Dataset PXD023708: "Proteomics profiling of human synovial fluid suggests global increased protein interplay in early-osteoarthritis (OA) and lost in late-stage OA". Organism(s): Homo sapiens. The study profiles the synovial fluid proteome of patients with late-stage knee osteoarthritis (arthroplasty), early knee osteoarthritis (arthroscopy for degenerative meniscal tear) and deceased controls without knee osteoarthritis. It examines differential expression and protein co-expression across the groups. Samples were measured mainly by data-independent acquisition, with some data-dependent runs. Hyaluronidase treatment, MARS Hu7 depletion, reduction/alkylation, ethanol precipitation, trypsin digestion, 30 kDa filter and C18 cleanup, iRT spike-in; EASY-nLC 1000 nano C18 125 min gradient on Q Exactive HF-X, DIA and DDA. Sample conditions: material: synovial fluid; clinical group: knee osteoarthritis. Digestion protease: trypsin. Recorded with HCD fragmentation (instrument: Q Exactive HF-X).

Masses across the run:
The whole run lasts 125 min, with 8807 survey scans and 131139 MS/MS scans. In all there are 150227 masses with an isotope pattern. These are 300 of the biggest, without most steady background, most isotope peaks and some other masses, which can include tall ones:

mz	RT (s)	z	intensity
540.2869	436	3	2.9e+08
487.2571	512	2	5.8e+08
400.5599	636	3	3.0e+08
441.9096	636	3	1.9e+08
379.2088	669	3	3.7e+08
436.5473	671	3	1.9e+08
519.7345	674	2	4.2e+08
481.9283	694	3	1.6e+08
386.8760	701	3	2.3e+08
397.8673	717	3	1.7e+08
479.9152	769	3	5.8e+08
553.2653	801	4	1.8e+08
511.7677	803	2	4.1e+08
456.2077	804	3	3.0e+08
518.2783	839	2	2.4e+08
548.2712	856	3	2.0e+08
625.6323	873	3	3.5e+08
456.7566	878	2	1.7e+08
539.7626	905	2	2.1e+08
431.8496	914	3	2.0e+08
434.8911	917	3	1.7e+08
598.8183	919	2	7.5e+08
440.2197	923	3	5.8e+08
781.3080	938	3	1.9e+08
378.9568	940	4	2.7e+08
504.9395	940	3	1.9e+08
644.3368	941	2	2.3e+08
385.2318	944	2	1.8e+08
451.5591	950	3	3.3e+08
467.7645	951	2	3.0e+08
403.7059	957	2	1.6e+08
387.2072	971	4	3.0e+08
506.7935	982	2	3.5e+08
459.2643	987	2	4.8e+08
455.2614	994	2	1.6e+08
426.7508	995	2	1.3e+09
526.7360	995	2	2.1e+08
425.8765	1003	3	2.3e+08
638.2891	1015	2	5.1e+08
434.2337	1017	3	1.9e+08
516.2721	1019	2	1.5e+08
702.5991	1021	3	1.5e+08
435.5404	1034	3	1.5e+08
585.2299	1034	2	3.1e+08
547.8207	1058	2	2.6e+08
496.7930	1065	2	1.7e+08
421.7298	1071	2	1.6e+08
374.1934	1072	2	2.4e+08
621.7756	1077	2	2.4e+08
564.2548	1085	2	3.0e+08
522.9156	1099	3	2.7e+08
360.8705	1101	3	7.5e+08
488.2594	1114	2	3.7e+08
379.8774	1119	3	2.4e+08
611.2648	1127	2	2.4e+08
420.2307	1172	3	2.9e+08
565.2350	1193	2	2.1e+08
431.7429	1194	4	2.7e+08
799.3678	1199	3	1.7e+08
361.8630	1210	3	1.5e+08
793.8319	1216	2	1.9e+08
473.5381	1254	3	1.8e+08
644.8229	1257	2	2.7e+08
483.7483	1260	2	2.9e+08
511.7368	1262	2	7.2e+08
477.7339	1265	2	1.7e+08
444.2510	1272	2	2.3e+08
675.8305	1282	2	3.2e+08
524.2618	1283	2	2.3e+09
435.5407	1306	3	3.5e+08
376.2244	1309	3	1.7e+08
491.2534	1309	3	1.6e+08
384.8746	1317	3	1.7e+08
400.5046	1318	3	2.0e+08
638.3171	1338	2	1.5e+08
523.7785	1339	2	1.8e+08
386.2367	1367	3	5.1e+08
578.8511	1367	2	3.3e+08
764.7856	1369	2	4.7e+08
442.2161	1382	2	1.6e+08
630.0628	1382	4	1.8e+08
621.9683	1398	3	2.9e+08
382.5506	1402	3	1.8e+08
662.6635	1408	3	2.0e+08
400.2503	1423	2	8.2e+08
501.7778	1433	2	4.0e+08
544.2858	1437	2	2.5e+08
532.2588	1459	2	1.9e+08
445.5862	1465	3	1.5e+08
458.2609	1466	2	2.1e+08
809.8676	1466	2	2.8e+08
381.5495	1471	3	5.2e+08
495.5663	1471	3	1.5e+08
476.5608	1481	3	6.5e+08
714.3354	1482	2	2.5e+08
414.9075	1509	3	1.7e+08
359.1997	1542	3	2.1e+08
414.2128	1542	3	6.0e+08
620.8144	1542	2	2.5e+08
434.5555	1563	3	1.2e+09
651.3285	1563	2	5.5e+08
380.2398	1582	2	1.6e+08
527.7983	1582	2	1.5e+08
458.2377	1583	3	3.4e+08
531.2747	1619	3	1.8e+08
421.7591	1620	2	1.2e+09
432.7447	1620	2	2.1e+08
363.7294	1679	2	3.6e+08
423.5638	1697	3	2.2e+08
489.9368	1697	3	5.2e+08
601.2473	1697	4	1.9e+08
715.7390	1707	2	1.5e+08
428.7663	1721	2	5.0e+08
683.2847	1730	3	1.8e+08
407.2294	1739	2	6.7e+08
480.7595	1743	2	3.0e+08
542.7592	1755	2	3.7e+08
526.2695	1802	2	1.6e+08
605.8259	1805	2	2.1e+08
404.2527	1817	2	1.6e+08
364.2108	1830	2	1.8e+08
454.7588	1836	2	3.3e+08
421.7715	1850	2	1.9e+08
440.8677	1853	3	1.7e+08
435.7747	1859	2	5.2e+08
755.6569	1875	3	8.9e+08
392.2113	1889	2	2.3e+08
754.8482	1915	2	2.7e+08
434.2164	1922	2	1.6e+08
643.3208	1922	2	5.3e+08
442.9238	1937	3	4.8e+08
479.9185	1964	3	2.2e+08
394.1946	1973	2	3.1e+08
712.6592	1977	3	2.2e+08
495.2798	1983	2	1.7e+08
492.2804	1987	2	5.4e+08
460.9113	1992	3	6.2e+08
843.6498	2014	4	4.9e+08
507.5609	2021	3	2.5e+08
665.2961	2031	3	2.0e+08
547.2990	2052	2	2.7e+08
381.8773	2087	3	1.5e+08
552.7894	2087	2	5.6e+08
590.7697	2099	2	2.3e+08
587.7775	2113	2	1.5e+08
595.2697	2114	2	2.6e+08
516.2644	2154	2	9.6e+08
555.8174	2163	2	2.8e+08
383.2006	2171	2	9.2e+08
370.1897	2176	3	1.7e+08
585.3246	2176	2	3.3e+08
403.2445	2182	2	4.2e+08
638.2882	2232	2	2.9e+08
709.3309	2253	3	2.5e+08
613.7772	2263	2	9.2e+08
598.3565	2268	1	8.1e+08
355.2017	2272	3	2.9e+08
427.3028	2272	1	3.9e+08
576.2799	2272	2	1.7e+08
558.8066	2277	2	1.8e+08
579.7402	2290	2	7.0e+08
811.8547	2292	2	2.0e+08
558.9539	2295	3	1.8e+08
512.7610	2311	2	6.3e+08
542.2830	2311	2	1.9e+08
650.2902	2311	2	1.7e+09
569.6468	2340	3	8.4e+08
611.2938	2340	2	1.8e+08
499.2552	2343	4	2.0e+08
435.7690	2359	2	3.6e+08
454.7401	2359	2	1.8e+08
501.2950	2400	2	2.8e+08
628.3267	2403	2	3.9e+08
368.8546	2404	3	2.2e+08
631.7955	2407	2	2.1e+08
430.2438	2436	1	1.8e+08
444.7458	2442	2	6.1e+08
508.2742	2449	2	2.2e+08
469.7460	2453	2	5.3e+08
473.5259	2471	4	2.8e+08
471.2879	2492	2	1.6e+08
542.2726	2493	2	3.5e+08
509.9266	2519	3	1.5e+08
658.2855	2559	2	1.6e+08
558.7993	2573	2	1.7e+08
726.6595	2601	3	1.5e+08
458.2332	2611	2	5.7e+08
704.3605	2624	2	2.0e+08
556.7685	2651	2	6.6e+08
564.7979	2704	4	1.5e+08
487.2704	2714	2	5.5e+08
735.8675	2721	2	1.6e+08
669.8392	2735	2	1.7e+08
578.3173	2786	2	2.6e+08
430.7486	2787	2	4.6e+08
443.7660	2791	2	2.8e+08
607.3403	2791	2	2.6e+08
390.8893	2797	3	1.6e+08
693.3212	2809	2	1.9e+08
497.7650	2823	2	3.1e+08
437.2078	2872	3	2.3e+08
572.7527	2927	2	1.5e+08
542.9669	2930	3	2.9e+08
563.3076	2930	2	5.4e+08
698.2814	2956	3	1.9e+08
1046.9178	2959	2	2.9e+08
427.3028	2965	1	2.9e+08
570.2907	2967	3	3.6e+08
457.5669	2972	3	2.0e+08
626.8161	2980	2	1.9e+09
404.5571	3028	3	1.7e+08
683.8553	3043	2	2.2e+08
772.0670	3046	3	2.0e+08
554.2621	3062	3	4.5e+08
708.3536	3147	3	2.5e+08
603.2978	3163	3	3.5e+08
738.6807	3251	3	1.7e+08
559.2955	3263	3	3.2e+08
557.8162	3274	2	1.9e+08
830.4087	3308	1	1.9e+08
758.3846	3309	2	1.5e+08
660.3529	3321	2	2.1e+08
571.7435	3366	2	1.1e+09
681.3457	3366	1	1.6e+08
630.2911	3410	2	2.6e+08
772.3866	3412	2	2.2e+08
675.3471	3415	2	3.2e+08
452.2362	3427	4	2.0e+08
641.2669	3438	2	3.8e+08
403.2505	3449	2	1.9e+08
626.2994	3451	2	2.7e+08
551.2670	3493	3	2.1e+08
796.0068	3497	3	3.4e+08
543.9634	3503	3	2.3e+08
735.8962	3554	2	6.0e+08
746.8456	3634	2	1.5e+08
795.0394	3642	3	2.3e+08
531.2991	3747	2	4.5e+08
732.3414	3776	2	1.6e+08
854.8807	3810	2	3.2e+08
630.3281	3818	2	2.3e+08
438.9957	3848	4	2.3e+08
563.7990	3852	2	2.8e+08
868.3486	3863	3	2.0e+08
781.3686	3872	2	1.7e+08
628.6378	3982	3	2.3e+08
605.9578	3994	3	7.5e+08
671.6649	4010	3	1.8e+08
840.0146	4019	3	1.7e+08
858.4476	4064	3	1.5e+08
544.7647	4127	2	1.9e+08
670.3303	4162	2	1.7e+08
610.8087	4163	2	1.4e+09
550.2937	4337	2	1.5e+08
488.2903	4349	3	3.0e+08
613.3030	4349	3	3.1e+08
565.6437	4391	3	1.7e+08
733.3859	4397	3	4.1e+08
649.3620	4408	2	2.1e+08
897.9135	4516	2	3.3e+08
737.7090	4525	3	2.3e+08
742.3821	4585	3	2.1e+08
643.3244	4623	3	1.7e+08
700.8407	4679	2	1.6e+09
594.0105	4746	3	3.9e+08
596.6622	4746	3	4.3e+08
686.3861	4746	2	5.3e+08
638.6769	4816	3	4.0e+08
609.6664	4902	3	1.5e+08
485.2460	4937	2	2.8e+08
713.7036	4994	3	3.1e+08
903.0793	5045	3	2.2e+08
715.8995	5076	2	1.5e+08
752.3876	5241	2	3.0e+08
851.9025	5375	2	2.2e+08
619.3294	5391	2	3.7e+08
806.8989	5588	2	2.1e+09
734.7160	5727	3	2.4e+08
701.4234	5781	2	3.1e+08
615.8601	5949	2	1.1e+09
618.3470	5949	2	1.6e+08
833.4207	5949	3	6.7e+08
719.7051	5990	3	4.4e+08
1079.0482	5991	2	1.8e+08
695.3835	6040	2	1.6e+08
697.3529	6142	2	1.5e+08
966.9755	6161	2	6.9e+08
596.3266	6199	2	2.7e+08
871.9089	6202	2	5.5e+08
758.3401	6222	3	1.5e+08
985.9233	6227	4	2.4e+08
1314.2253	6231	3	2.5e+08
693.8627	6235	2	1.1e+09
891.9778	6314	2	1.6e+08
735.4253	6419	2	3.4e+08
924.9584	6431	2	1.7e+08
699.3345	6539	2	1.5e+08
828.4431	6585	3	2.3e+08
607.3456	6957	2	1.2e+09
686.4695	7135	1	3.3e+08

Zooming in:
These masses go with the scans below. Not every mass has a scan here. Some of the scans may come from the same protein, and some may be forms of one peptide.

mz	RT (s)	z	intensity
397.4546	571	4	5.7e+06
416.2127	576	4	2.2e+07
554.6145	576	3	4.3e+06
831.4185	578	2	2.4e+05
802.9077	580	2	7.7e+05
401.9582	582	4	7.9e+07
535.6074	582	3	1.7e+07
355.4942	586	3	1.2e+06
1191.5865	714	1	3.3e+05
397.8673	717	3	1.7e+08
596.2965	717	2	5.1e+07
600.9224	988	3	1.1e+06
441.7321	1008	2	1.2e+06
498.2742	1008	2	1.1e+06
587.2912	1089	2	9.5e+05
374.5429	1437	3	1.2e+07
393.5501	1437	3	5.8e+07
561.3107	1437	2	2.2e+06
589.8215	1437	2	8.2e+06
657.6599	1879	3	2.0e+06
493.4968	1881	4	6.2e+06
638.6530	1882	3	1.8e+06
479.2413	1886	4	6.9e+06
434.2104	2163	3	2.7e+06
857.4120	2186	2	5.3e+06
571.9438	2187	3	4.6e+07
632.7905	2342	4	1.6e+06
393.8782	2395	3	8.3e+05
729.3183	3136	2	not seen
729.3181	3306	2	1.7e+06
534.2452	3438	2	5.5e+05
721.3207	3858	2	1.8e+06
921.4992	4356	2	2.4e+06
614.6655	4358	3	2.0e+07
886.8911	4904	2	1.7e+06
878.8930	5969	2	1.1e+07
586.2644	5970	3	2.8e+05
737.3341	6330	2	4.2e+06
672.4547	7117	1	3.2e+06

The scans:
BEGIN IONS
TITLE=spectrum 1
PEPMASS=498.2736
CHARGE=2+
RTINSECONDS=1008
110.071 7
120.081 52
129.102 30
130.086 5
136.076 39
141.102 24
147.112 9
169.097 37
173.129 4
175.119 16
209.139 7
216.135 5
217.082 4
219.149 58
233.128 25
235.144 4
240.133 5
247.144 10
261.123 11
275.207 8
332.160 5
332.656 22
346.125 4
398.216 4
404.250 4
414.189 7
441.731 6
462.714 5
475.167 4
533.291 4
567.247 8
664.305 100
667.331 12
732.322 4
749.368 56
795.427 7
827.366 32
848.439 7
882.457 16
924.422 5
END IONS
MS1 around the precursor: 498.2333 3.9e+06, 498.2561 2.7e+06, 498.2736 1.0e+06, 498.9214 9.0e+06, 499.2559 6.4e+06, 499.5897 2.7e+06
Sequence: ISKYELDK (confidence 80%)
Annotated peaks:
y1	147.112
y5	667.331
y6	795.427
y6^2	398.216
y7	882.457
y7^2	441.731
y1-H2O	129.102
y1-NH3	130.086
a2	173.129
immonium Y	136.076

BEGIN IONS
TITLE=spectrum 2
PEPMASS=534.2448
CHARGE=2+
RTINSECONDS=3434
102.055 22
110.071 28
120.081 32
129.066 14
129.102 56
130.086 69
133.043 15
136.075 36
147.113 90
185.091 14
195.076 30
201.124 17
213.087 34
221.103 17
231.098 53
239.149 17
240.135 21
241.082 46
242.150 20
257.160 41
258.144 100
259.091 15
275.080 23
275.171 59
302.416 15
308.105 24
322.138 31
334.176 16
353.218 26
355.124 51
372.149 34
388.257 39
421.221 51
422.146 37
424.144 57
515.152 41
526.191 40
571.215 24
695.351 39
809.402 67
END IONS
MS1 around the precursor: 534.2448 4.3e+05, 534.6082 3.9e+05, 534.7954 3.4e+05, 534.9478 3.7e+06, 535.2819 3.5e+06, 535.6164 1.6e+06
Sequence: EENC[Carbamidomethyl]FIQK (confidence 99%)
Annotated peaks:
y1	147.113
y2	275.171
y3	388.257
y5	695.351
y6	809.402
b2	259.091
y1-H2O	129.102
y1-NH3	130.086
y2-H2O	257.160
y2-NH3	258.144
b2-H2O	241.082
b3-H2O	355.124
b4-H2O	515.152
a1	102.055
a2	231.098
int IQ	242.150
int NC[Carbamidomethyl]	275.080
int C[Carbamidomethyl]F	308.105
int NC[Carbamidomethyl]F	422.146
immonium F	120.081
immonium C(cam)	133.043

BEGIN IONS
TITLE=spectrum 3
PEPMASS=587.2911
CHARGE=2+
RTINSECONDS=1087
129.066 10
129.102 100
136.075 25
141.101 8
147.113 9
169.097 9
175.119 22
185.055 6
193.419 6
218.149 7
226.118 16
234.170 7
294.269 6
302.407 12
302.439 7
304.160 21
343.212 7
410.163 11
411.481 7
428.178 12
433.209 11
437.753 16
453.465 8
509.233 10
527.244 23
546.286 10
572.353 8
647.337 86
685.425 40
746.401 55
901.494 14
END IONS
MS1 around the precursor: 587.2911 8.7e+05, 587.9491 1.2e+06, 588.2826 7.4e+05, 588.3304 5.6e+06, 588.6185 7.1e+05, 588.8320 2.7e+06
Sequence: SD[Dehydrated]DKVTLEER (confidence 50%); or S[Dehydrated]DDKVTLEER (confidence 30%); or SDD[Dehydrated]KVTLEER (confidence 10%)
Localization is not certain.
Annotated peaks for the leading candidate:
y1	175.119
y2	304.160
y3	433.209
y4	546.286
y5	647.337
y6	746.401
y7^2	437.753
b2	185.055
b4	428.178
b5	527.244
b4-H2O	410.163
b5-H2O	509.233

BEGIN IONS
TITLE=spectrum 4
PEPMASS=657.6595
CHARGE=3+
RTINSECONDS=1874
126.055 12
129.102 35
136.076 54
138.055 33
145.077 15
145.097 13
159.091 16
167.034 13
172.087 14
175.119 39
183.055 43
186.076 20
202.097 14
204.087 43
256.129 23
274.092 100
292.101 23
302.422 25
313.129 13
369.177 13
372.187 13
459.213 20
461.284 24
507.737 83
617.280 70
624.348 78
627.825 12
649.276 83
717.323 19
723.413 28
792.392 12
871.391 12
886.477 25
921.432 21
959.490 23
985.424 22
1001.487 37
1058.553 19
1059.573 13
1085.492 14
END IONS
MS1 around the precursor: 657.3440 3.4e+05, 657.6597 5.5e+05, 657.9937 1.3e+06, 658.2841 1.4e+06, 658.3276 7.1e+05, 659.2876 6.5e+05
Sequence: LDKAC[Carbamidomethyl]EPGVDYVYK[Carbamidomethyl]TR (confidence 75%)
Annotated peaks:
y1	175.119
y3	461.284
y4	624.348
y5	723.413
y6	886.477
y10^2	627.825
b6	717.323
b8	871.391
b10	1085.492
int PGVD	369.177
immonium Y	136.076

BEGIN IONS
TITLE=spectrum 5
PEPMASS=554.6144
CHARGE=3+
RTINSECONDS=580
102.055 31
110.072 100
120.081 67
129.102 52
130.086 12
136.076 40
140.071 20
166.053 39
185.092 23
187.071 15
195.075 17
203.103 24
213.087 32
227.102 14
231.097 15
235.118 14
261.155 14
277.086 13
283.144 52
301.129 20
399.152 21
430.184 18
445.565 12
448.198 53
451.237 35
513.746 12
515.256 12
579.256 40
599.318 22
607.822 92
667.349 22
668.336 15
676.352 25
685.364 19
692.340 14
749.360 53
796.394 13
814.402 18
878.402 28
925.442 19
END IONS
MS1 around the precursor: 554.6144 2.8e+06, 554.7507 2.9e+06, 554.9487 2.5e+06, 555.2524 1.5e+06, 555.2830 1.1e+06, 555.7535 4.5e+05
Sequence: FYHPEK[Carbamidomethyl]EDGKLNK (confidence 15%); or FYHPEKEDGK[Carbamidomethyl]LNK (confidence 15%)
Localization is not certain.
Annotated peaks for the leading candidate:
y2	261.155
y10^2	607.822
y11^2	676.352
y11^3	451.237
b3	448.198
y1-H2O	129.102
y1-NH3	130.086
y10-NH3^2	599.318
y11-H2O^2	667.349
b3-H2O	430.184
b11-H2O^2	692.340
b12-H2O^2	749.360
a2	283.144
int PE	227.102
int HP	235.118
int YH	301.129
immonium E	102.055
immonium H	110.072
immonium F	120.081
immonium Y	136.076

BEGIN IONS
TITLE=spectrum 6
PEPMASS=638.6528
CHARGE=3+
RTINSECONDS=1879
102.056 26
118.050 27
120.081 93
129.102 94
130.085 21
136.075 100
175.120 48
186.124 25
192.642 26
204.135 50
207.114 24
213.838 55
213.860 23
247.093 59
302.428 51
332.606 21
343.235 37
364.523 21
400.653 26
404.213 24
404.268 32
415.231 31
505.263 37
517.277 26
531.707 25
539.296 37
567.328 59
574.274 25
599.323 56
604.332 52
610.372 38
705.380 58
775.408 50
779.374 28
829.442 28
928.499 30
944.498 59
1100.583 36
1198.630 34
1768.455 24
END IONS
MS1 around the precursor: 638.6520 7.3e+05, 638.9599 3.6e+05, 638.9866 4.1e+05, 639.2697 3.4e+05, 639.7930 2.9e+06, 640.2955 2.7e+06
Sequence: LDKAC[Carbamidomethyl]EPGVDYVYKTR (confidence 99%)
Annotated peaks:
y1	175.120
y3	404.268
y4	567.328
y6	829.442
y6^2	415.231
y7	944.498
y9	1100.583
y10^2	599.323
y13^2	779.374
immonium E	102.056
immonium Y	136.075

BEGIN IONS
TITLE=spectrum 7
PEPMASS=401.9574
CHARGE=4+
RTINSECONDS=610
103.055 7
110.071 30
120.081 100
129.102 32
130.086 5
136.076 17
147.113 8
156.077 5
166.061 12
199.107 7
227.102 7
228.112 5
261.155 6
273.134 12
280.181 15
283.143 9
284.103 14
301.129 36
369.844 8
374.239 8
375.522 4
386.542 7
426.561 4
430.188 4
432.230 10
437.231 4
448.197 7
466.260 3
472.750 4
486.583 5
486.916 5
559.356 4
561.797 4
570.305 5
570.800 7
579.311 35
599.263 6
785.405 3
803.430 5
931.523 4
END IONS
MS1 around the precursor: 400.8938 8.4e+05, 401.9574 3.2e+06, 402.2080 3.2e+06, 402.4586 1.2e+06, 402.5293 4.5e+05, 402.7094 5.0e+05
Sequence: FYHPEKEDGKLNK (confidence 99%)
Annotated peaks:
y1	147.113
y2	261.155
y3	374.239
y5	559.356
y5^2	280.181
y7	803.430
y8	931.523
y8^2	466.260
y10^2	579.311
y10^3	386.542
y11^3	432.230
y12^3	486.583
b3	448.197
y1-H2O	129.102
y1-NH3	130.086
y7-H2O	785.405
y10-H2O^2	570.305
y10-NH3^2	570.800
b3-H2O	430.188
a2	283.143
int PE-CO	199.107
int PE	227.102
int YH-CO	273.134
int YH	301.129
int PEKED	599.263
immonium H	110.071
immonium F	120.081
immonium Y	136.076
y12^3 isotope	486.916

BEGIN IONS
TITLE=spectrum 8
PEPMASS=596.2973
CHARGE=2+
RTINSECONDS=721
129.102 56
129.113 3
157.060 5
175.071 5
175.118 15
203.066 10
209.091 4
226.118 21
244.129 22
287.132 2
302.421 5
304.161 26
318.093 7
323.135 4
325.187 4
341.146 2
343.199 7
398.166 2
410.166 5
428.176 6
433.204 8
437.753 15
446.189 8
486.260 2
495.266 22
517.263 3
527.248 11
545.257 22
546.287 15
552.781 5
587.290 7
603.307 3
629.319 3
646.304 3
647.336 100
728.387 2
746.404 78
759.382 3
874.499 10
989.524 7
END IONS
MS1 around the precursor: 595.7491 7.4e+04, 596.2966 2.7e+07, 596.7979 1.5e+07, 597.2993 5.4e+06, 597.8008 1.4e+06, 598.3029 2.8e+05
Sequence: SDDKVTLEER (confidence 99%)
Annotated peaks:
y1	175.118
y2	304.161
y3	433.204
y4	546.287
y5	647.336
y6	746.404
y7	874.499
y7^2	437.753
y8	989.524
y8^2	495.266
y9^2	552.781
b2	203.066
b3	318.093
b4	446.189
b5	545.257
b6	646.304
b7	759.382
y2-NH3	287.132
y5-H2O	629.319
y6-H2O	728.387
y8-H2O^2	486.260
b4-H2O	428.176
b5-H2O	527.248
a2	175.071
a5	517.263
prec-H2O^2	587.290
int DK	244.129
int DKV	343.199
immonium R	129.113

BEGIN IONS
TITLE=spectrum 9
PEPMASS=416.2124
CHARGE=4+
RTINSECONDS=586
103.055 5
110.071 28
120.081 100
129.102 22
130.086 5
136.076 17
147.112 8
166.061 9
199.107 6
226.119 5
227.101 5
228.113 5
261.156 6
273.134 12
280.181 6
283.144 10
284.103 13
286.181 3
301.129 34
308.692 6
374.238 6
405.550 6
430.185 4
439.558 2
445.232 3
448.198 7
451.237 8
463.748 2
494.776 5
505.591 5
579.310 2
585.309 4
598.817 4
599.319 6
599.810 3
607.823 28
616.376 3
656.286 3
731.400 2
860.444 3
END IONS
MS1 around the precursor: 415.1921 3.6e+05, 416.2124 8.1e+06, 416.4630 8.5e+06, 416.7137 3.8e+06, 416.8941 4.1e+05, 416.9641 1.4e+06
Compared with scan 7, the neutral mass is about 57.02 Da heavier. Recurring here: that scan's b3, y1, y2 and y3. Shifted by that mass, divided by the ion's charge: scan 7's y5 to 616.376, y5^2 to 308.692, y7 to 860.444, y8^2 to 494.776, y10^2 to 607.823.
Sequence: FYHPEKEDGK[Carbamidomethyl]LNK (confidence 90%)
Annotated peaks:
y1	147.112
y2	261.156
y3	374.238
y4^2	280.181
y5	616.376
y5^2	308.692
y6	731.400
y7	860.444
y8^2	494.776
y10^2	607.823
y10^3	405.550
y11^3	451.237
y12^3	505.591
b3	448.198
y1-H2O	129.102
y1-NH3	130.086
y10-H2O^2	598.817
b3-H2O	430.185
b5-H2O	656.286
a2	283.144
int PE-CO	199.107
int PE	227.101
int YH-CO	273.134
int YH	301.129
immonium H	110.071
immonium F	120.081
immonium Y	136.076
y10-H2O^2 isotope	599.319

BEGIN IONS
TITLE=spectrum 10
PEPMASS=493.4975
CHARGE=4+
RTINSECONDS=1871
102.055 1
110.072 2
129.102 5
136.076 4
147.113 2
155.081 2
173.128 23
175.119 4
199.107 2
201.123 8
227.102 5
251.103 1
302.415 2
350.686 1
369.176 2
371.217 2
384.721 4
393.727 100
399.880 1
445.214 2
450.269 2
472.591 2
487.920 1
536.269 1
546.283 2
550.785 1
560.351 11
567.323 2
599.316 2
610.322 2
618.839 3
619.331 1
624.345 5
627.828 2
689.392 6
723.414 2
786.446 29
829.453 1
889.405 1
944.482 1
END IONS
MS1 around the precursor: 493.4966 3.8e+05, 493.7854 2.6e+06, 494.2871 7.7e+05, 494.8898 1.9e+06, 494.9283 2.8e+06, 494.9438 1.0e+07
Sequence: no confident match

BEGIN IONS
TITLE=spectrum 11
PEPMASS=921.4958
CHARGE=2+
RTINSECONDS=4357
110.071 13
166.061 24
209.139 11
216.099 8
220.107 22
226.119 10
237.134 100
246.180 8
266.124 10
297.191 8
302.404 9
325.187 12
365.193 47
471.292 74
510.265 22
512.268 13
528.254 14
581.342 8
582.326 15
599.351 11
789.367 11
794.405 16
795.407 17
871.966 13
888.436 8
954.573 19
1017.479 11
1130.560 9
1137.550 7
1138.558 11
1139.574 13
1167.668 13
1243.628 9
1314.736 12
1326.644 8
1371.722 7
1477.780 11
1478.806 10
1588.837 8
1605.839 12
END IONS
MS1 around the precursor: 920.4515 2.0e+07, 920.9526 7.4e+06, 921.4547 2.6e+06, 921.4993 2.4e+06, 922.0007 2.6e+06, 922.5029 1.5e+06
Sequence: VHQYFNVELIQPGAVK (confidence 99%)
Annotated peaks:
y2	246.180
y5	471.292
y6	599.351
y9	954.573
y11	1167.668
y12	1314.736
y15^2	871.966
b2	237.134
b3	365.193
b4	528.254
b6	789.367
b7	888.436
b8	1017.479
b9	1130.560
b11	1371.722
y6-NH3	582.326
y14-NH3	1588.837
a2	209.139
int QP	226.119
int HQ	266.124
int PGAV	325.187
immonium H	110.071

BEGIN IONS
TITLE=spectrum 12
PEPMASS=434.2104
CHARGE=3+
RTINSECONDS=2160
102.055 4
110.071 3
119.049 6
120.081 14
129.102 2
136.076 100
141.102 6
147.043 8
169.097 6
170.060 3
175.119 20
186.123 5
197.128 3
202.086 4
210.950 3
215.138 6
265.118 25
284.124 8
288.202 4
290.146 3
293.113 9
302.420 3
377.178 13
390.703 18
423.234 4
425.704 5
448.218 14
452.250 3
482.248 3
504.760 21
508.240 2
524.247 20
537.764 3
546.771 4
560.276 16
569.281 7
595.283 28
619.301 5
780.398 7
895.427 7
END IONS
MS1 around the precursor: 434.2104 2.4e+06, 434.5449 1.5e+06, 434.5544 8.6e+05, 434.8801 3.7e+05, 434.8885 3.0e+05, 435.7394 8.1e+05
Sequence: YELDK[Carbamidomethyl]AFSDR (confidence 90%)
Annotated peaks:
y1	175.119
y2	290.146
y3	377.178
y4	524.247
y5	595.283
y6	780.398
y6^2	390.703
y7	895.427
y7^2	448.218
y8^2	504.760
y9^2	569.281
b2	293.113
y9-H2O^2	560.276
a2	265.118
immonium E	102.055
immonium F	120.081
immonium Y	136.076

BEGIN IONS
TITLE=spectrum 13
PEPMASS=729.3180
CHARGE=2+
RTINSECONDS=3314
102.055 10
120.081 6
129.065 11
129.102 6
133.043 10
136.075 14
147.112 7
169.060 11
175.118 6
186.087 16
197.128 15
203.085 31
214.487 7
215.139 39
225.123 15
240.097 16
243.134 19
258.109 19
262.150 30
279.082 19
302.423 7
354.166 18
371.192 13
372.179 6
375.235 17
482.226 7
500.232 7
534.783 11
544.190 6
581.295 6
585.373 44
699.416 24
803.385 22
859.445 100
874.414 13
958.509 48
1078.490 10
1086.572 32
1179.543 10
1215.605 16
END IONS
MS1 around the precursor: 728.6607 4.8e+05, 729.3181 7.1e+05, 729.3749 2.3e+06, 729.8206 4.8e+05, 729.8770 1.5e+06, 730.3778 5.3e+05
Sequence: MM[Oxidation]TGFAPDTDDLK (confidence 45%); or M[Oxidation]MTGFAPDTDDLK (confidence 35%)
Localization is not certain.
Annotated peaks for the leading candidate:
y1	147.112
y7	803.385
y8	874.414
y10	1078.490
y11	1179.543
b2	279.082
y1-H2O	129.102
immonium F	120.081

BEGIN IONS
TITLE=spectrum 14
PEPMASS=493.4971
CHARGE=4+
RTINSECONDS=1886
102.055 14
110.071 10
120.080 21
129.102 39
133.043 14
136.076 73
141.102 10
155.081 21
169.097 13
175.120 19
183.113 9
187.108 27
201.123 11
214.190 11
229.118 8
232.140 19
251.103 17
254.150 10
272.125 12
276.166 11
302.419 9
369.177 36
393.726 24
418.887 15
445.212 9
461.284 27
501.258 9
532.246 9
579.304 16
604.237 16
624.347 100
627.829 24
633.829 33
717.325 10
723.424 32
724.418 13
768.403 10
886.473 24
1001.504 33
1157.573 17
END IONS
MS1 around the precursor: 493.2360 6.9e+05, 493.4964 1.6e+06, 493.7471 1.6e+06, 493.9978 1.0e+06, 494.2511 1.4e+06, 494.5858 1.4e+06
Relative to scan 6, this peptide measures about 57.02 Da heavier. The peaks in common include that scan's y1. Shifted by that mass, divided by the ion's charge: scan 6's y3 to 461.284, y4 to 624.347, y6 to 886.473, y7 to 1001.504, y10^2 to 627.829.
Sequence: LDKAC[Carbamidomethyl]EPGVDYVYK[Carbamidomethyl]TR (confidence 90%)
Annotated peaks:
y1	175.120
y2	276.166
y3	461.284
y4	624.347
y5	723.424
y6	886.473
y7	1001.504
y7^2	501.258
y9^2	579.304
y10^2	627.829
y10^3	418.887
b2	229.118
b6	717.325
a2	201.123
int PG	155.081
int PGV	254.150
int GVD	272.125
int PGVD	369.177
immonium E	102.055
immonium C(cam)	133.043
immonium Y	136.076

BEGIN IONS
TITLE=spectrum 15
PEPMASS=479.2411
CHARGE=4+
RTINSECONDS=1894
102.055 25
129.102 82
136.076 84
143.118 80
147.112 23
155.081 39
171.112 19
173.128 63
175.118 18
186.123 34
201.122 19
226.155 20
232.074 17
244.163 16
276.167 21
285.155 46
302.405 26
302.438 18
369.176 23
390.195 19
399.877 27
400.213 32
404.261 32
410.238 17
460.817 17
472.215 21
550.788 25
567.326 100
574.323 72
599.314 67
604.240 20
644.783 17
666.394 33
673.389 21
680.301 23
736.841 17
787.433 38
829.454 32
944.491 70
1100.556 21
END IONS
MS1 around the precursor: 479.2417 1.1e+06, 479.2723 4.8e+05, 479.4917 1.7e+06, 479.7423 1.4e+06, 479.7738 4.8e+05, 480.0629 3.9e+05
The same neutral mass as scan 6, at another charge and at about the same time. Shared peaks include scan 6's y1, y3, y4, y6, y7 and y10^2.
Sequence: LDKAC[Carbamidomethyl]EPGVDYVYKTR (confidence 99%)
Annotated peaks:
y1	175.118
y2	276.167
y3	404.261
y4	567.326
y5	666.394
y6	829.454
y7	944.491
y9	1100.556
y9^2	550.788
y10^2	599.314
y10^3	399.877
b4-H2O	410.238
a2	201.122
int PG	155.081
int AC[Carbamidomethyl]	232.074
int PGVD	369.176
immonium E	102.055
immonium Y	136.076
y10^3 isotope	400.213

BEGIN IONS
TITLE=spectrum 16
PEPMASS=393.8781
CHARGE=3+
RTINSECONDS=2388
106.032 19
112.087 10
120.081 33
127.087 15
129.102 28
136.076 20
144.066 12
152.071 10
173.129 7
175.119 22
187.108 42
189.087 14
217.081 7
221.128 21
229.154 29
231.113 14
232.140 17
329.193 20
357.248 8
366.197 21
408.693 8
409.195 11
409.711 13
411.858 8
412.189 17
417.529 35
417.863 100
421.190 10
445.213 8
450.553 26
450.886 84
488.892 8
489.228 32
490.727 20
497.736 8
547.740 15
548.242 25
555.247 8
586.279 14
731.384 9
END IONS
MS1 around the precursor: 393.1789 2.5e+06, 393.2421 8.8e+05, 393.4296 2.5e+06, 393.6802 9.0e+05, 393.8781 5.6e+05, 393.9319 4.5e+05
Sequence: TFISPIK[Carboxymethyl]C[Carbamidomethyl]R (confidence 40%)
Annotated peaks:
y1	175.119
y5	731.384
y5^2	366.197
y6^2	409.711
b2-H2O	231.113
a2	221.128
immonium R-NH3	112.087
immonium F	120.081

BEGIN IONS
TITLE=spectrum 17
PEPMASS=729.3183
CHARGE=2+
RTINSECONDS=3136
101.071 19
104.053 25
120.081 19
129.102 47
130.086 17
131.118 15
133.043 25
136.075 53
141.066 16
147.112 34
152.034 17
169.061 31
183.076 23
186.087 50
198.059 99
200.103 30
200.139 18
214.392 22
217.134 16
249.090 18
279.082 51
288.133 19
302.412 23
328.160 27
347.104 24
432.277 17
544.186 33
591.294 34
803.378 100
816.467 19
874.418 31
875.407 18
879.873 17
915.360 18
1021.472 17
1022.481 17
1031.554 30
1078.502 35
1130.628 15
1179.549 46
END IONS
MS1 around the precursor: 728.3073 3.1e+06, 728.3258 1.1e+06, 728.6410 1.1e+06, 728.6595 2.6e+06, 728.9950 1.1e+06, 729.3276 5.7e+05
Sequence: MM[Oxidation]TGFAPDTDDLK (confidence 65%); or M[Oxidation]MTGFAPDTDDLK (confidence 30%)
Localization is not certain.
Annotated peaks for the leading candidate:
y1	147.112
y5	591.294
y7	803.378
y8	874.418
y9	1021.472
y10	1078.502
y11	1179.549
b2	279.082
y1-H2O	129.102
y1-NH3	130.086
int PDTDD	544.186
immonium M	104.053
immonium F	120.081
y9 isotope	1022.481

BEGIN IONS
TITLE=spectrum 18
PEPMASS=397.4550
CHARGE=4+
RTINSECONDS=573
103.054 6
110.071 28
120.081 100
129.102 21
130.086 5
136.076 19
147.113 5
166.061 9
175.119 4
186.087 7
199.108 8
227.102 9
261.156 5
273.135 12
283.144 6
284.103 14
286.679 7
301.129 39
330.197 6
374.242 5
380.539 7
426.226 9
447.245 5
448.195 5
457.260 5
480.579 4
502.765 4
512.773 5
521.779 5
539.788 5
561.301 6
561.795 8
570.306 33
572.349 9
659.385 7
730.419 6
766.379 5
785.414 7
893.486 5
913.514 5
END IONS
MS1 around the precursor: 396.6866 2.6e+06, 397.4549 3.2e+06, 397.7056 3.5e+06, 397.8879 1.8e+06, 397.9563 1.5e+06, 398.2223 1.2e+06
Relative to scan 7, the neutral mass is about 18.01 Da lighter. Recurring here: scan 7's b3, y1, y2 and y3. Shifted by that mass, divided by the ion's charge: that scan's y7 to 785.414, y8 to 913.514, y8^2 to 457.260, y10^2 to 570.306, y10^3 to 380.539.
Sequence: FYHPEKED[Dehydrated]GKLNK (confidence 60%); or FYHPEKE[Dehydrated]DGKLNK (confidence 25%)
Localization is not certain.
Annotated peaks for the leading candidate:
y1	147.113
y2	261.156
y3	374.242
y7	785.414
y8	913.514
y8^2	457.260
y9^2	521.779
y10^2	570.306
y10^3	380.539
y11^3	426.226
y12^3	480.579
b3	448.195
y1-H2O	129.102
y1-NH3	130.086
y9-H2O^2	512.773
y10-H2O^2	561.301
y10-NH3^2	561.795
a2	283.144
int PE-CO	199.108
int PE	227.102
int YH-CO	273.135
int YH	301.129
immonium H	110.071
immonium F	120.081
immonium Y	136.076

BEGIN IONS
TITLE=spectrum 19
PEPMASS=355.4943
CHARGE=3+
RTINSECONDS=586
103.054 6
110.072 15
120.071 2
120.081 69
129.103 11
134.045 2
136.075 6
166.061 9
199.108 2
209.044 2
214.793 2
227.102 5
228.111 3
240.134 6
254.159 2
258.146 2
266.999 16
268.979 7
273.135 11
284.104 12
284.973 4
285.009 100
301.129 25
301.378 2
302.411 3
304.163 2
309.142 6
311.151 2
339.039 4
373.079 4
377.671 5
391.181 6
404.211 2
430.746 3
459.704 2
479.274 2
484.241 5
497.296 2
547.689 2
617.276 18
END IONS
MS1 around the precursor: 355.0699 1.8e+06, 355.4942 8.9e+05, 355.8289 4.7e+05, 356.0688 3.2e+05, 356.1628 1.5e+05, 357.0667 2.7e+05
Sequence: FYHPEKED (confidence 65%)
Annotated peaks:
y1	134.045
y3	391.181
y5	617.276
y5^2	309.142
y6^2	377.671
int PEKE	484.241
immonium H	110.072
immonium F	120.081
immonium Y	136.075

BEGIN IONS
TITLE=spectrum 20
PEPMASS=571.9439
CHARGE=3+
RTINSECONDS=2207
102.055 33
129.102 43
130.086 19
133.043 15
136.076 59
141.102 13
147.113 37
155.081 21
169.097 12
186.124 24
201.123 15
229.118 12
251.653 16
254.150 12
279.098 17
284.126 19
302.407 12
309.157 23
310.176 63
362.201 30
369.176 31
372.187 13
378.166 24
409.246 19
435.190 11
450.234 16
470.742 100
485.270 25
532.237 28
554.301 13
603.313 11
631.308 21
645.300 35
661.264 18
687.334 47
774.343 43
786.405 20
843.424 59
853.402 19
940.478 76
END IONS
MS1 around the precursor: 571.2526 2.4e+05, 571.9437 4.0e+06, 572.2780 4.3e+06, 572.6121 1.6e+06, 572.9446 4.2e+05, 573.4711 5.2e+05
Sequence: LDK[Carbamidomethyl]AC[Carbamidomethyl]EPGVDYVYK (confidence 70%)
Annotated peaks:
y1	147.113
y2	310.176
y3	409.246
y5	687.334
y6	786.405
y7	843.424
y8	940.478
y8^2	470.742
b2	229.118
b4	485.270
b5	645.300
b6	774.343
y1-H2O	129.102
y1-NH3	130.086
y4-H2O	554.301
a2	201.123
int PG	155.081
int PGV	254.150
int DY	279.098
int EPG	284.126
int PGVD	369.176
int DK[Carbamidomethyl]A	372.187
int VDY	378.166
int GVDY	435.190
int PGVDY	532.237
int PGVDYV	631.308
immonium E	102.055
immonium C(cam)	133.043
immonium Y	136.076

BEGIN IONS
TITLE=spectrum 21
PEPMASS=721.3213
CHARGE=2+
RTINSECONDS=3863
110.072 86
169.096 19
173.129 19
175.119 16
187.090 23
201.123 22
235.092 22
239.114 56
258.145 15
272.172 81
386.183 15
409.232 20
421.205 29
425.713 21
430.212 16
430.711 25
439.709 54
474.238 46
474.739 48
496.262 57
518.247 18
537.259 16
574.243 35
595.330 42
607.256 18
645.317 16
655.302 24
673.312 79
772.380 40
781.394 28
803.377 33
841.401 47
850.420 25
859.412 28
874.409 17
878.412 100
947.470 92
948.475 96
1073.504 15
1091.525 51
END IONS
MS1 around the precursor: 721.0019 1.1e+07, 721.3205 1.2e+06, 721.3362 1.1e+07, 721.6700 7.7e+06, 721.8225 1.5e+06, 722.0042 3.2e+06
Sequence: MMTGFAPDTDDLK (confidence 60%)
Annotated peaks:
y7	803.377
y8	874.409
a2	235.092

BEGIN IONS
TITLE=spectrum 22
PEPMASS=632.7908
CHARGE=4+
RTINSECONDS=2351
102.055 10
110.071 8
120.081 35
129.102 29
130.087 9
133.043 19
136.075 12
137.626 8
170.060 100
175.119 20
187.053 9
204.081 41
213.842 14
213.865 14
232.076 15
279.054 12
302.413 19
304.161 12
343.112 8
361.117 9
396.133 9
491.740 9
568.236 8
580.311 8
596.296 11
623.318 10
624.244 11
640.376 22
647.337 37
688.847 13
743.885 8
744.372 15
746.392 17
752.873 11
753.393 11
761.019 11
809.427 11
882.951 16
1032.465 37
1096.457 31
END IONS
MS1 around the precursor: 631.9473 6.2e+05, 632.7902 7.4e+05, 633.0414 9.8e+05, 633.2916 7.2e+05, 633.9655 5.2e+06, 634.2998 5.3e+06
Relative to scan 8, the neutral mass is about 1336.55 Da heavier. Recurring here: scan 8's y1, y2, y5 and y6.
Sequence: C[Carbamidomethyl]AEENC[Carbamidomethyl]FIQK[Carbamidomethyl]SDDKVTLEER (confidence 65%); or C[Carbamidomethyl]AEENC[Carbamidomethyl]FIQKSDDK[Carbamidomethyl]VTLEER (confidence 5%)
Localization is not certain.
Annotated peaks for the leading candidate:
y1	175.119
y2	304.161
y5	647.337
y6	746.392
y10^2	596.296
y11^2	688.847
y12^2	752.873
y13^2	809.427
y14^2	882.951
b2	232.076
b3	361.117
y12-H2O^2	743.885
y12-NH3^2	744.372
b3-H2O	343.112
a1	133.043
a2	204.081
immonium E	102.055
immonium F	120.081

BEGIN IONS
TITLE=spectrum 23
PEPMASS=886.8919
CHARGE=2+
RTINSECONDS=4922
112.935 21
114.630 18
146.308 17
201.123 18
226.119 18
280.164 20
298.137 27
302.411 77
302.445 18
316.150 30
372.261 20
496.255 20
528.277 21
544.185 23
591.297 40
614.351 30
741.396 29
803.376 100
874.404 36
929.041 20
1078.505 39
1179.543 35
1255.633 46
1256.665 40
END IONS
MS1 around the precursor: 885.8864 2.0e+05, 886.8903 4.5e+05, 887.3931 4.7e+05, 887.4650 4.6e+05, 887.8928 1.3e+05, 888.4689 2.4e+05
Sequence: DISMM[Oxidation]TGFAPDTDDLK (confidence 65%); or DISM[Oxidation]MTGFAPDTDDLK (confidence 25%)
Localization is not certain.
Annotated peaks for the leading candidate:
y5	591.297
y7	803.376
y8	874.404
y10	1078.505
y11	1179.543
b3	316.150
b3-H2O	298.137
a2	201.123
int PDTDD	544.185

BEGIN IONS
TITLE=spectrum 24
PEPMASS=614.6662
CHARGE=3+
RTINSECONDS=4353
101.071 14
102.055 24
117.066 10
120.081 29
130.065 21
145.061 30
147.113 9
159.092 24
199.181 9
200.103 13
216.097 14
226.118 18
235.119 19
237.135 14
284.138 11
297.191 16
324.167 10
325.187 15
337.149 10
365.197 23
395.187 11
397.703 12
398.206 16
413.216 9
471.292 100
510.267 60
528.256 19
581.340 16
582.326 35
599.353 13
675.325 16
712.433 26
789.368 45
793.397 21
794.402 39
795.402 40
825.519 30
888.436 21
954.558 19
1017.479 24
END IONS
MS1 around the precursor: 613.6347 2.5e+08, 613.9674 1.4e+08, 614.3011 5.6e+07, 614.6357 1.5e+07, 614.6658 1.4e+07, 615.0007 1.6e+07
The same neutral mass as scan 11, in a different charge state and at about the same time. The peaks in common include scan 11's b3, b4, b6, b7, b8, y5, y6 and y9.
Sequence: VHQYFNVELIQPGAVK (confidence 99%)
Annotated peaks:
y1	147.113
y5	471.292
y6	599.353
y7	712.433
y8	825.519
y9	954.558
b2	237.135
b3	365.197
b4	528.256
b5	675.325
b6	789.368
b6^2	395.187
b7	888.436
b8	1017.479
y6-NH3	582.326
int QP	226.118
int PGAV	325.187
immonium Q	101.071
immonium E	102.055
immonium F	120.081
Another precursor seems to contribute: SGAQATWTELPWPHEK (3+), giving b2 145.061, b3 216.097, y3 413.216, y4 510.267, y6 793.397

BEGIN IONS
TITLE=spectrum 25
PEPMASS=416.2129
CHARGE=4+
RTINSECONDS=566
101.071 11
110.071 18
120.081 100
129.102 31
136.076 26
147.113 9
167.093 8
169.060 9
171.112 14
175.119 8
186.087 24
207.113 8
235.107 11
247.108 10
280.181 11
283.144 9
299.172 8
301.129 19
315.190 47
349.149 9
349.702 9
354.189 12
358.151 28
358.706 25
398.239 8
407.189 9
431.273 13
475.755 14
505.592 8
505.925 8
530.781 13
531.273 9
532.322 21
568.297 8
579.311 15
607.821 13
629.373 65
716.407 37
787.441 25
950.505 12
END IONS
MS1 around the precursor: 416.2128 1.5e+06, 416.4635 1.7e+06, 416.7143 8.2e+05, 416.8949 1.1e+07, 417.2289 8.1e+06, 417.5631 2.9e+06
Sequence: no confident match

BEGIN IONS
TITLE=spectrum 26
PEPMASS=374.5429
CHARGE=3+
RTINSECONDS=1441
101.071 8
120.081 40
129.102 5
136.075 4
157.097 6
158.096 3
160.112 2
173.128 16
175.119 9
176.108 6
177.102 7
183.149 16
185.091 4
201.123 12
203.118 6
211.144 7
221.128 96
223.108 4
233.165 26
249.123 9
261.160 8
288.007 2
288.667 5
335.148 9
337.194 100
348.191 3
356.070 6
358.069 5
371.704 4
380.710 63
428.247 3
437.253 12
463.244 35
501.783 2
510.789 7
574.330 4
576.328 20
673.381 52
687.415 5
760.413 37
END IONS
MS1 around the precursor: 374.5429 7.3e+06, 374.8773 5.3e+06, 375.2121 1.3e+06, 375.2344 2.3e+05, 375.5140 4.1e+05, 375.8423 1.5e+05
Sequence: TFISPIKC[Carbamidomethyl]R (confidence 99%)
Annotated peaks:
y1	175.119
y2	335.148
y3	463.244
y4	576.328
y4^2	288.667
y5	673.381
y5^2	337.194
y6	760.413
y6^2	380.710
y7^2	437.253
y8^2	510.789
b2	249.123
y6-H2O^2	371.704
y7-H2O^2	428.247
y8-H2O^2	501.783
a2	221.128
int SP-CO	157.097
int IS-CO	173.128
int PI-CO	183.149
int SP	185.091
int IS	201.123
int PI	211.144
int FI-CO	233.165
int FI	261.160
int FIS	348.191
immonium F	120.081

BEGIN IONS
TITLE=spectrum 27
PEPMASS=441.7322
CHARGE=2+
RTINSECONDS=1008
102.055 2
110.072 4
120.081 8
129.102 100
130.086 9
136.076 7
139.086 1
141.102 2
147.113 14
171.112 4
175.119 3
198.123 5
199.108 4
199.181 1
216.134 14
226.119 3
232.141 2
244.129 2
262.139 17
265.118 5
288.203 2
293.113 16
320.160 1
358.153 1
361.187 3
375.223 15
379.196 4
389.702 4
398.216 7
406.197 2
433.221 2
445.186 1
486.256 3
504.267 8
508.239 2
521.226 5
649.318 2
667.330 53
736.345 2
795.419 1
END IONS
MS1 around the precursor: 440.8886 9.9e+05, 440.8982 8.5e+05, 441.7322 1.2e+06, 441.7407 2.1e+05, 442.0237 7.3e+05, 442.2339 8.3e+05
Sequence: SKYELDK (confidence 99%)
Annotated peaks:
y1	147.113
y2	262.139
y3	375.223
y4	504.267
y5	667.330
y6	795.419
y6^2	398.216
b2	216.134
b3	379.196
b4	508.239
b6	736.345
y1-H2O	129.102
y1-NH3	130.086
y2-H2O	244.129
y4-H2O	486.256
y5-H2O	649.318
y6-NH3^2	389.702
b2-H2O	198.123
b2-NH3	199.108
b3-H2O	361.187
prec-NH3^2	433.221
int YE-CO	265.118
int YE	293.113
int YEL	406.197
int YELD	521.226
immonium E	102.055
immonium Y	136.076

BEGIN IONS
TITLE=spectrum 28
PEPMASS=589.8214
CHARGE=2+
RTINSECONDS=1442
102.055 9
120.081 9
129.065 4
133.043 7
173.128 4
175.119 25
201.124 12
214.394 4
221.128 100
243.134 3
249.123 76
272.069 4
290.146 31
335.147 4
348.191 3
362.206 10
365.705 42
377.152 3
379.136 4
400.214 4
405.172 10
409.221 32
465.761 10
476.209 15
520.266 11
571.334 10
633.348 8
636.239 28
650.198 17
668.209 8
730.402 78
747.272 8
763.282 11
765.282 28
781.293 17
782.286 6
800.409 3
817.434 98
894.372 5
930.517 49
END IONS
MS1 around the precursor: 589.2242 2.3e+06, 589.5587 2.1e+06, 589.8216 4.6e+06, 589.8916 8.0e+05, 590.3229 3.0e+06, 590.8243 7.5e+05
Compared with scan 26, this peptide measures about 57.02 Da heavier. Shared peaks include scan 26's b2, y1 and y2. Shifted by that mass, divided by the ion's charge: scan 26's y3 to 520.266, y4 to 633.348, y5 to 730.402, y5^2 to 365.705, y6 to 817.434.
Sequence: TFISPIK[Carbamidomethyl]C[Carbamidomethyl]R (confidence 90%)
Annotated peaks:
y1	175.119
y2	335.147
y3	520.266
y4	633.348
y5	730.402
y5^2	365.705
y6	817.434
y6^2	409.221
y7	930.517
y7^2	465.761
b2	249.123
b3	362.206
y6-NH3	800.409
y6-H2O^2	400.214
a2	221.128
int IS-CO	173.128
int IS	201.124
int FIS	348.191
immonium F	120.081
immonium C(cam)	133.043

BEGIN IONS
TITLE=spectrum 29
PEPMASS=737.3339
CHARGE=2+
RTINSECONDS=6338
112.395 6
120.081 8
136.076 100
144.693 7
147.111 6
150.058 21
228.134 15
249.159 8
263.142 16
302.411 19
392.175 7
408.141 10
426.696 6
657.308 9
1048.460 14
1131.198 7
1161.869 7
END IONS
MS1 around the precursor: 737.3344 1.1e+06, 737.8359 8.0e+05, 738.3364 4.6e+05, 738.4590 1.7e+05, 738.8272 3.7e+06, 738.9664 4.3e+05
Sequence: VQLSNDFDEYIM (confidence 90%)
Annotated peaks:
y1	150.058
y2	263.142
b2	228.134
b9	1048.460
int DEY	408.141
immonium F	120.081
immonium Y	136.076

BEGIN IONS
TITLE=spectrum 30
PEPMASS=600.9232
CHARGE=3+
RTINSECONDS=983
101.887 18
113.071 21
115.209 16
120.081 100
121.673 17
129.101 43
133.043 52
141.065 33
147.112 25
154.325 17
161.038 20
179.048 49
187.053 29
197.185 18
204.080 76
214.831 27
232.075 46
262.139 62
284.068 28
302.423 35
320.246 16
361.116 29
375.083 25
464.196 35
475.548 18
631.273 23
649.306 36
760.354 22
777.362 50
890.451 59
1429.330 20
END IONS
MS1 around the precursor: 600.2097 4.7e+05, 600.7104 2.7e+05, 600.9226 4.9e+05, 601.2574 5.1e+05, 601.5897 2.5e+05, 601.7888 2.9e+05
Sequence: C[Carbamidomethyl]AEENC[Carbamidomethyl]FIQK[Carbamidomethyl]SDDK (confidence 75%)
Annotated peaks:
y1	147.112
y2	262.139
y4	464.196
y5	649.306
y6	777.362
y7	890.451
b2	232.075
b3	361.116
y1-H2O	129.101
y6-NH3	760.354
a1	133.043
a2	204.080
immonium F	120.081

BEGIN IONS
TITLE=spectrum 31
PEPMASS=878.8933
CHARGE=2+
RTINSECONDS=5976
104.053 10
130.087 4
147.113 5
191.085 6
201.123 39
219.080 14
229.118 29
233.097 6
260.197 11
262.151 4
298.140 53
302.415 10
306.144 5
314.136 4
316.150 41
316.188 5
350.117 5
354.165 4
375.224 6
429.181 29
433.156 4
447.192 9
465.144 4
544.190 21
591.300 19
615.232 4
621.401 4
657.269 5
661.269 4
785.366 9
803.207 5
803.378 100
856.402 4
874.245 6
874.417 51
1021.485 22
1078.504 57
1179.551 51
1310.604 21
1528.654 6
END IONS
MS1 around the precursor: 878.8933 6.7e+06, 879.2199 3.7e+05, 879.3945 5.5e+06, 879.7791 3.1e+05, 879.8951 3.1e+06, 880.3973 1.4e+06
Sequence: DISMMTGFAPDTDDLK (confidence 99%)
Annotated peaks:
y1	147.113
y2	260.197
y3	375.224
y5	591.300
y7	803.378
y8	874.417
y9	1021.485
y10	1078.504
y11	1179.551
y12	1310.604
y14	1528.654
b2	229.118
b3	316.150
b4	447.192
y1-NH3	130.087
y7-H2O	785.366
y8-H2O	856.402
b3-H2O	298.140
b4-H2O	429.181
b6-H2O	661.269
a2	201.123
int SM-CO	191.085
int SM	219.080
int MT	233.097
int TGF	306.144
int PDT	314.136
int PDTDD	544.190
int PDTDDL	657.269
immonium M	104.053

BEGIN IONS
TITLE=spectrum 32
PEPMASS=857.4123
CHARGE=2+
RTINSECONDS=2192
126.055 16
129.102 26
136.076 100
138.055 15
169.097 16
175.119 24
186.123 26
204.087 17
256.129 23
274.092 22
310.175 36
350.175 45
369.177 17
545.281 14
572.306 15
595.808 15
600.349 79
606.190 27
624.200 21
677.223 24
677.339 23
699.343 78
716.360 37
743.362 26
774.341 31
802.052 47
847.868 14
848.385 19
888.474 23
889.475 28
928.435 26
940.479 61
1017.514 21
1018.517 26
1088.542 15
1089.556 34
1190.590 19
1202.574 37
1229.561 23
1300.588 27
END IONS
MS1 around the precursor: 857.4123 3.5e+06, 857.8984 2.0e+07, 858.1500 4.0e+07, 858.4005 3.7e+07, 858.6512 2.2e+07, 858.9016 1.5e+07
Sequence: LDK[Carbamidomethyl]AC[Carbamidomethyl]EPGVDYVYK (confidence 40%)
Annotated peaks:
y2	310.175
y4	572.306
y8	940.479
y10	1229.561
y11	1300.588
y12^2	743.362
b6	774.341
b8	928.435
y1-H2O	129.102
int PGVD	369.177
immonium Y	136.076

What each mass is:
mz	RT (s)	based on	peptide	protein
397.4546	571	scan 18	FYHPEKED[Dehydrated]GKLNK (site uncertain)	C3
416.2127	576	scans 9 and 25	FYHPEKEDGK[Carbamidomethyl]LNK	C3
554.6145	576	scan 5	FYHPEK[Carbamidomethyl]EDGKLNK (only a guess)	C3, if the peptide is right
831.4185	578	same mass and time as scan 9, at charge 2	FYHPEKEDGK[Carbamidomethyl]LNK	C3
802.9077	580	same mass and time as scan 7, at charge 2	FYHPEKEDGKLNK	C3
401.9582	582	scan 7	FYHPEKEDGKLNK	C3
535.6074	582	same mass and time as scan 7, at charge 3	FYHPEKEDGKLNK	C3
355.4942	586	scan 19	FYHPEKED (uncertain)	C3, if the peptide is right
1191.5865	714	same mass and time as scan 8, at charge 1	SDDKVTLEER	C3
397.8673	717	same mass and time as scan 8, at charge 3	SDDKVTLEER	C3
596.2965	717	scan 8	SDDKVTLEER	C3
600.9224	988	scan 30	C[Carbamidomethyl]AEENC[Carbamidomethyl]FIQK[Carbamidomethyl]SDDK (uncertain)	C3, if the peptide is right
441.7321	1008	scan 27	SKYELDK	C3
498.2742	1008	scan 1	ISKYELDK (uncertain)	C3, if the peptide is right
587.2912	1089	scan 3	SD[Dehydrated]DKVTLEER (site uncertain)	C3
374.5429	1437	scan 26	TFISPIKC[Carbamidomethyl]R	C3
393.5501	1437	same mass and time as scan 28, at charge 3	TFISPIK[Carbamidomethyl]C[Carbamidomethyl]R	C3
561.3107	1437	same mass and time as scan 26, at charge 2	TFISPIKC[Carbamidomethyl]R	C3
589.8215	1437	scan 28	TFISPIK[Carbamidomethyl]C[Carbamidomethyl]R	C3
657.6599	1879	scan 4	LDKAC[Carbamidomethyl]EPGVDYVYK[Carbamidomethyl]TR (uncertain)	C3, if the peptide is right
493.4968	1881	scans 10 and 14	LDKAC[Carbamidomethyl]EPGVDYVYK[Carbamidomethyl]TR	C3
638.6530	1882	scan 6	LDKAC[Carbamidomethyl]EPGVDYVYKTR	C3
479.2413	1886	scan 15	LDKAC[Carbamidomethyl]EPGVDYVYKTR	C3
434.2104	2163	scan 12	YELDK[Carbamidomethyl]AFSDR	C3
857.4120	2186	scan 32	LDK[Carbamidomethyl]AC[Carbamidomethyl]EPGVDYVYK (only a guess)	C3, if the peptide is right
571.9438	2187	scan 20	LDK[Carbamidomethyl]AC[Carbamidomethyl]EPGVDYVYK (uncertain)	C3, if the peptide is right
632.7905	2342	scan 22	C[Carbamidomethyl]AEENC[Carbamidomethyl]FIQK[Carbamidomethyl]SDDKVTLEER (uncertain)	C3, if the peptide is right
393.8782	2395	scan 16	TFISPIK[Carboxymethyl]C[Carbamidomethyl]R (only a guess)	C3, if the peptide is right
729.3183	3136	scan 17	MM[Oxidation]TGFAPDTDDLK (site uncertain)	C3
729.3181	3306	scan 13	MM[Oxidation]TGFAPDTDDLK (only a guess)	C3, if the peptide is right
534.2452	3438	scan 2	EENC[Carbamidomethyl]FIQK	C3
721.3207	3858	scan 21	MMTGFAPDTDDLK (uncertain)	C3, if the peptide is right
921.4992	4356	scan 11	VHQYFNVELIQPGAVK	C3
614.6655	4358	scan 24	VHQYFNVELIQPGAVK	C3
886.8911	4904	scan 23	DISMM[Oxidation]TGFAPDTDDLK (site uncertain)	C3
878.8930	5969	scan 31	DISMMTGFAPDTDDLK	C3
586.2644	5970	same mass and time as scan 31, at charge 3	DISMMTGFAPDTDDLK	C3
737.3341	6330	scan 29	VQLSNDFDEYIM	C3
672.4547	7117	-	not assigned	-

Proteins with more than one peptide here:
- Scans 2, 3, 6, 7, 8, 9, 11, 12, 14, 15, 17, 18, 23, 24, 26, 27, 28, 29 and 31: 11 peptides of Complement C3 (C3, P01024). These scans cover residues 1404-1419, 1430-1441, 1463-1478, 1492-1504, 1515-1548, 1552-1563 and 1583-1591 of its 1663 residues. Scans 1, 4, 5, 13, 16, 19, 20, 21, 22, 30 and 32 may belong here too.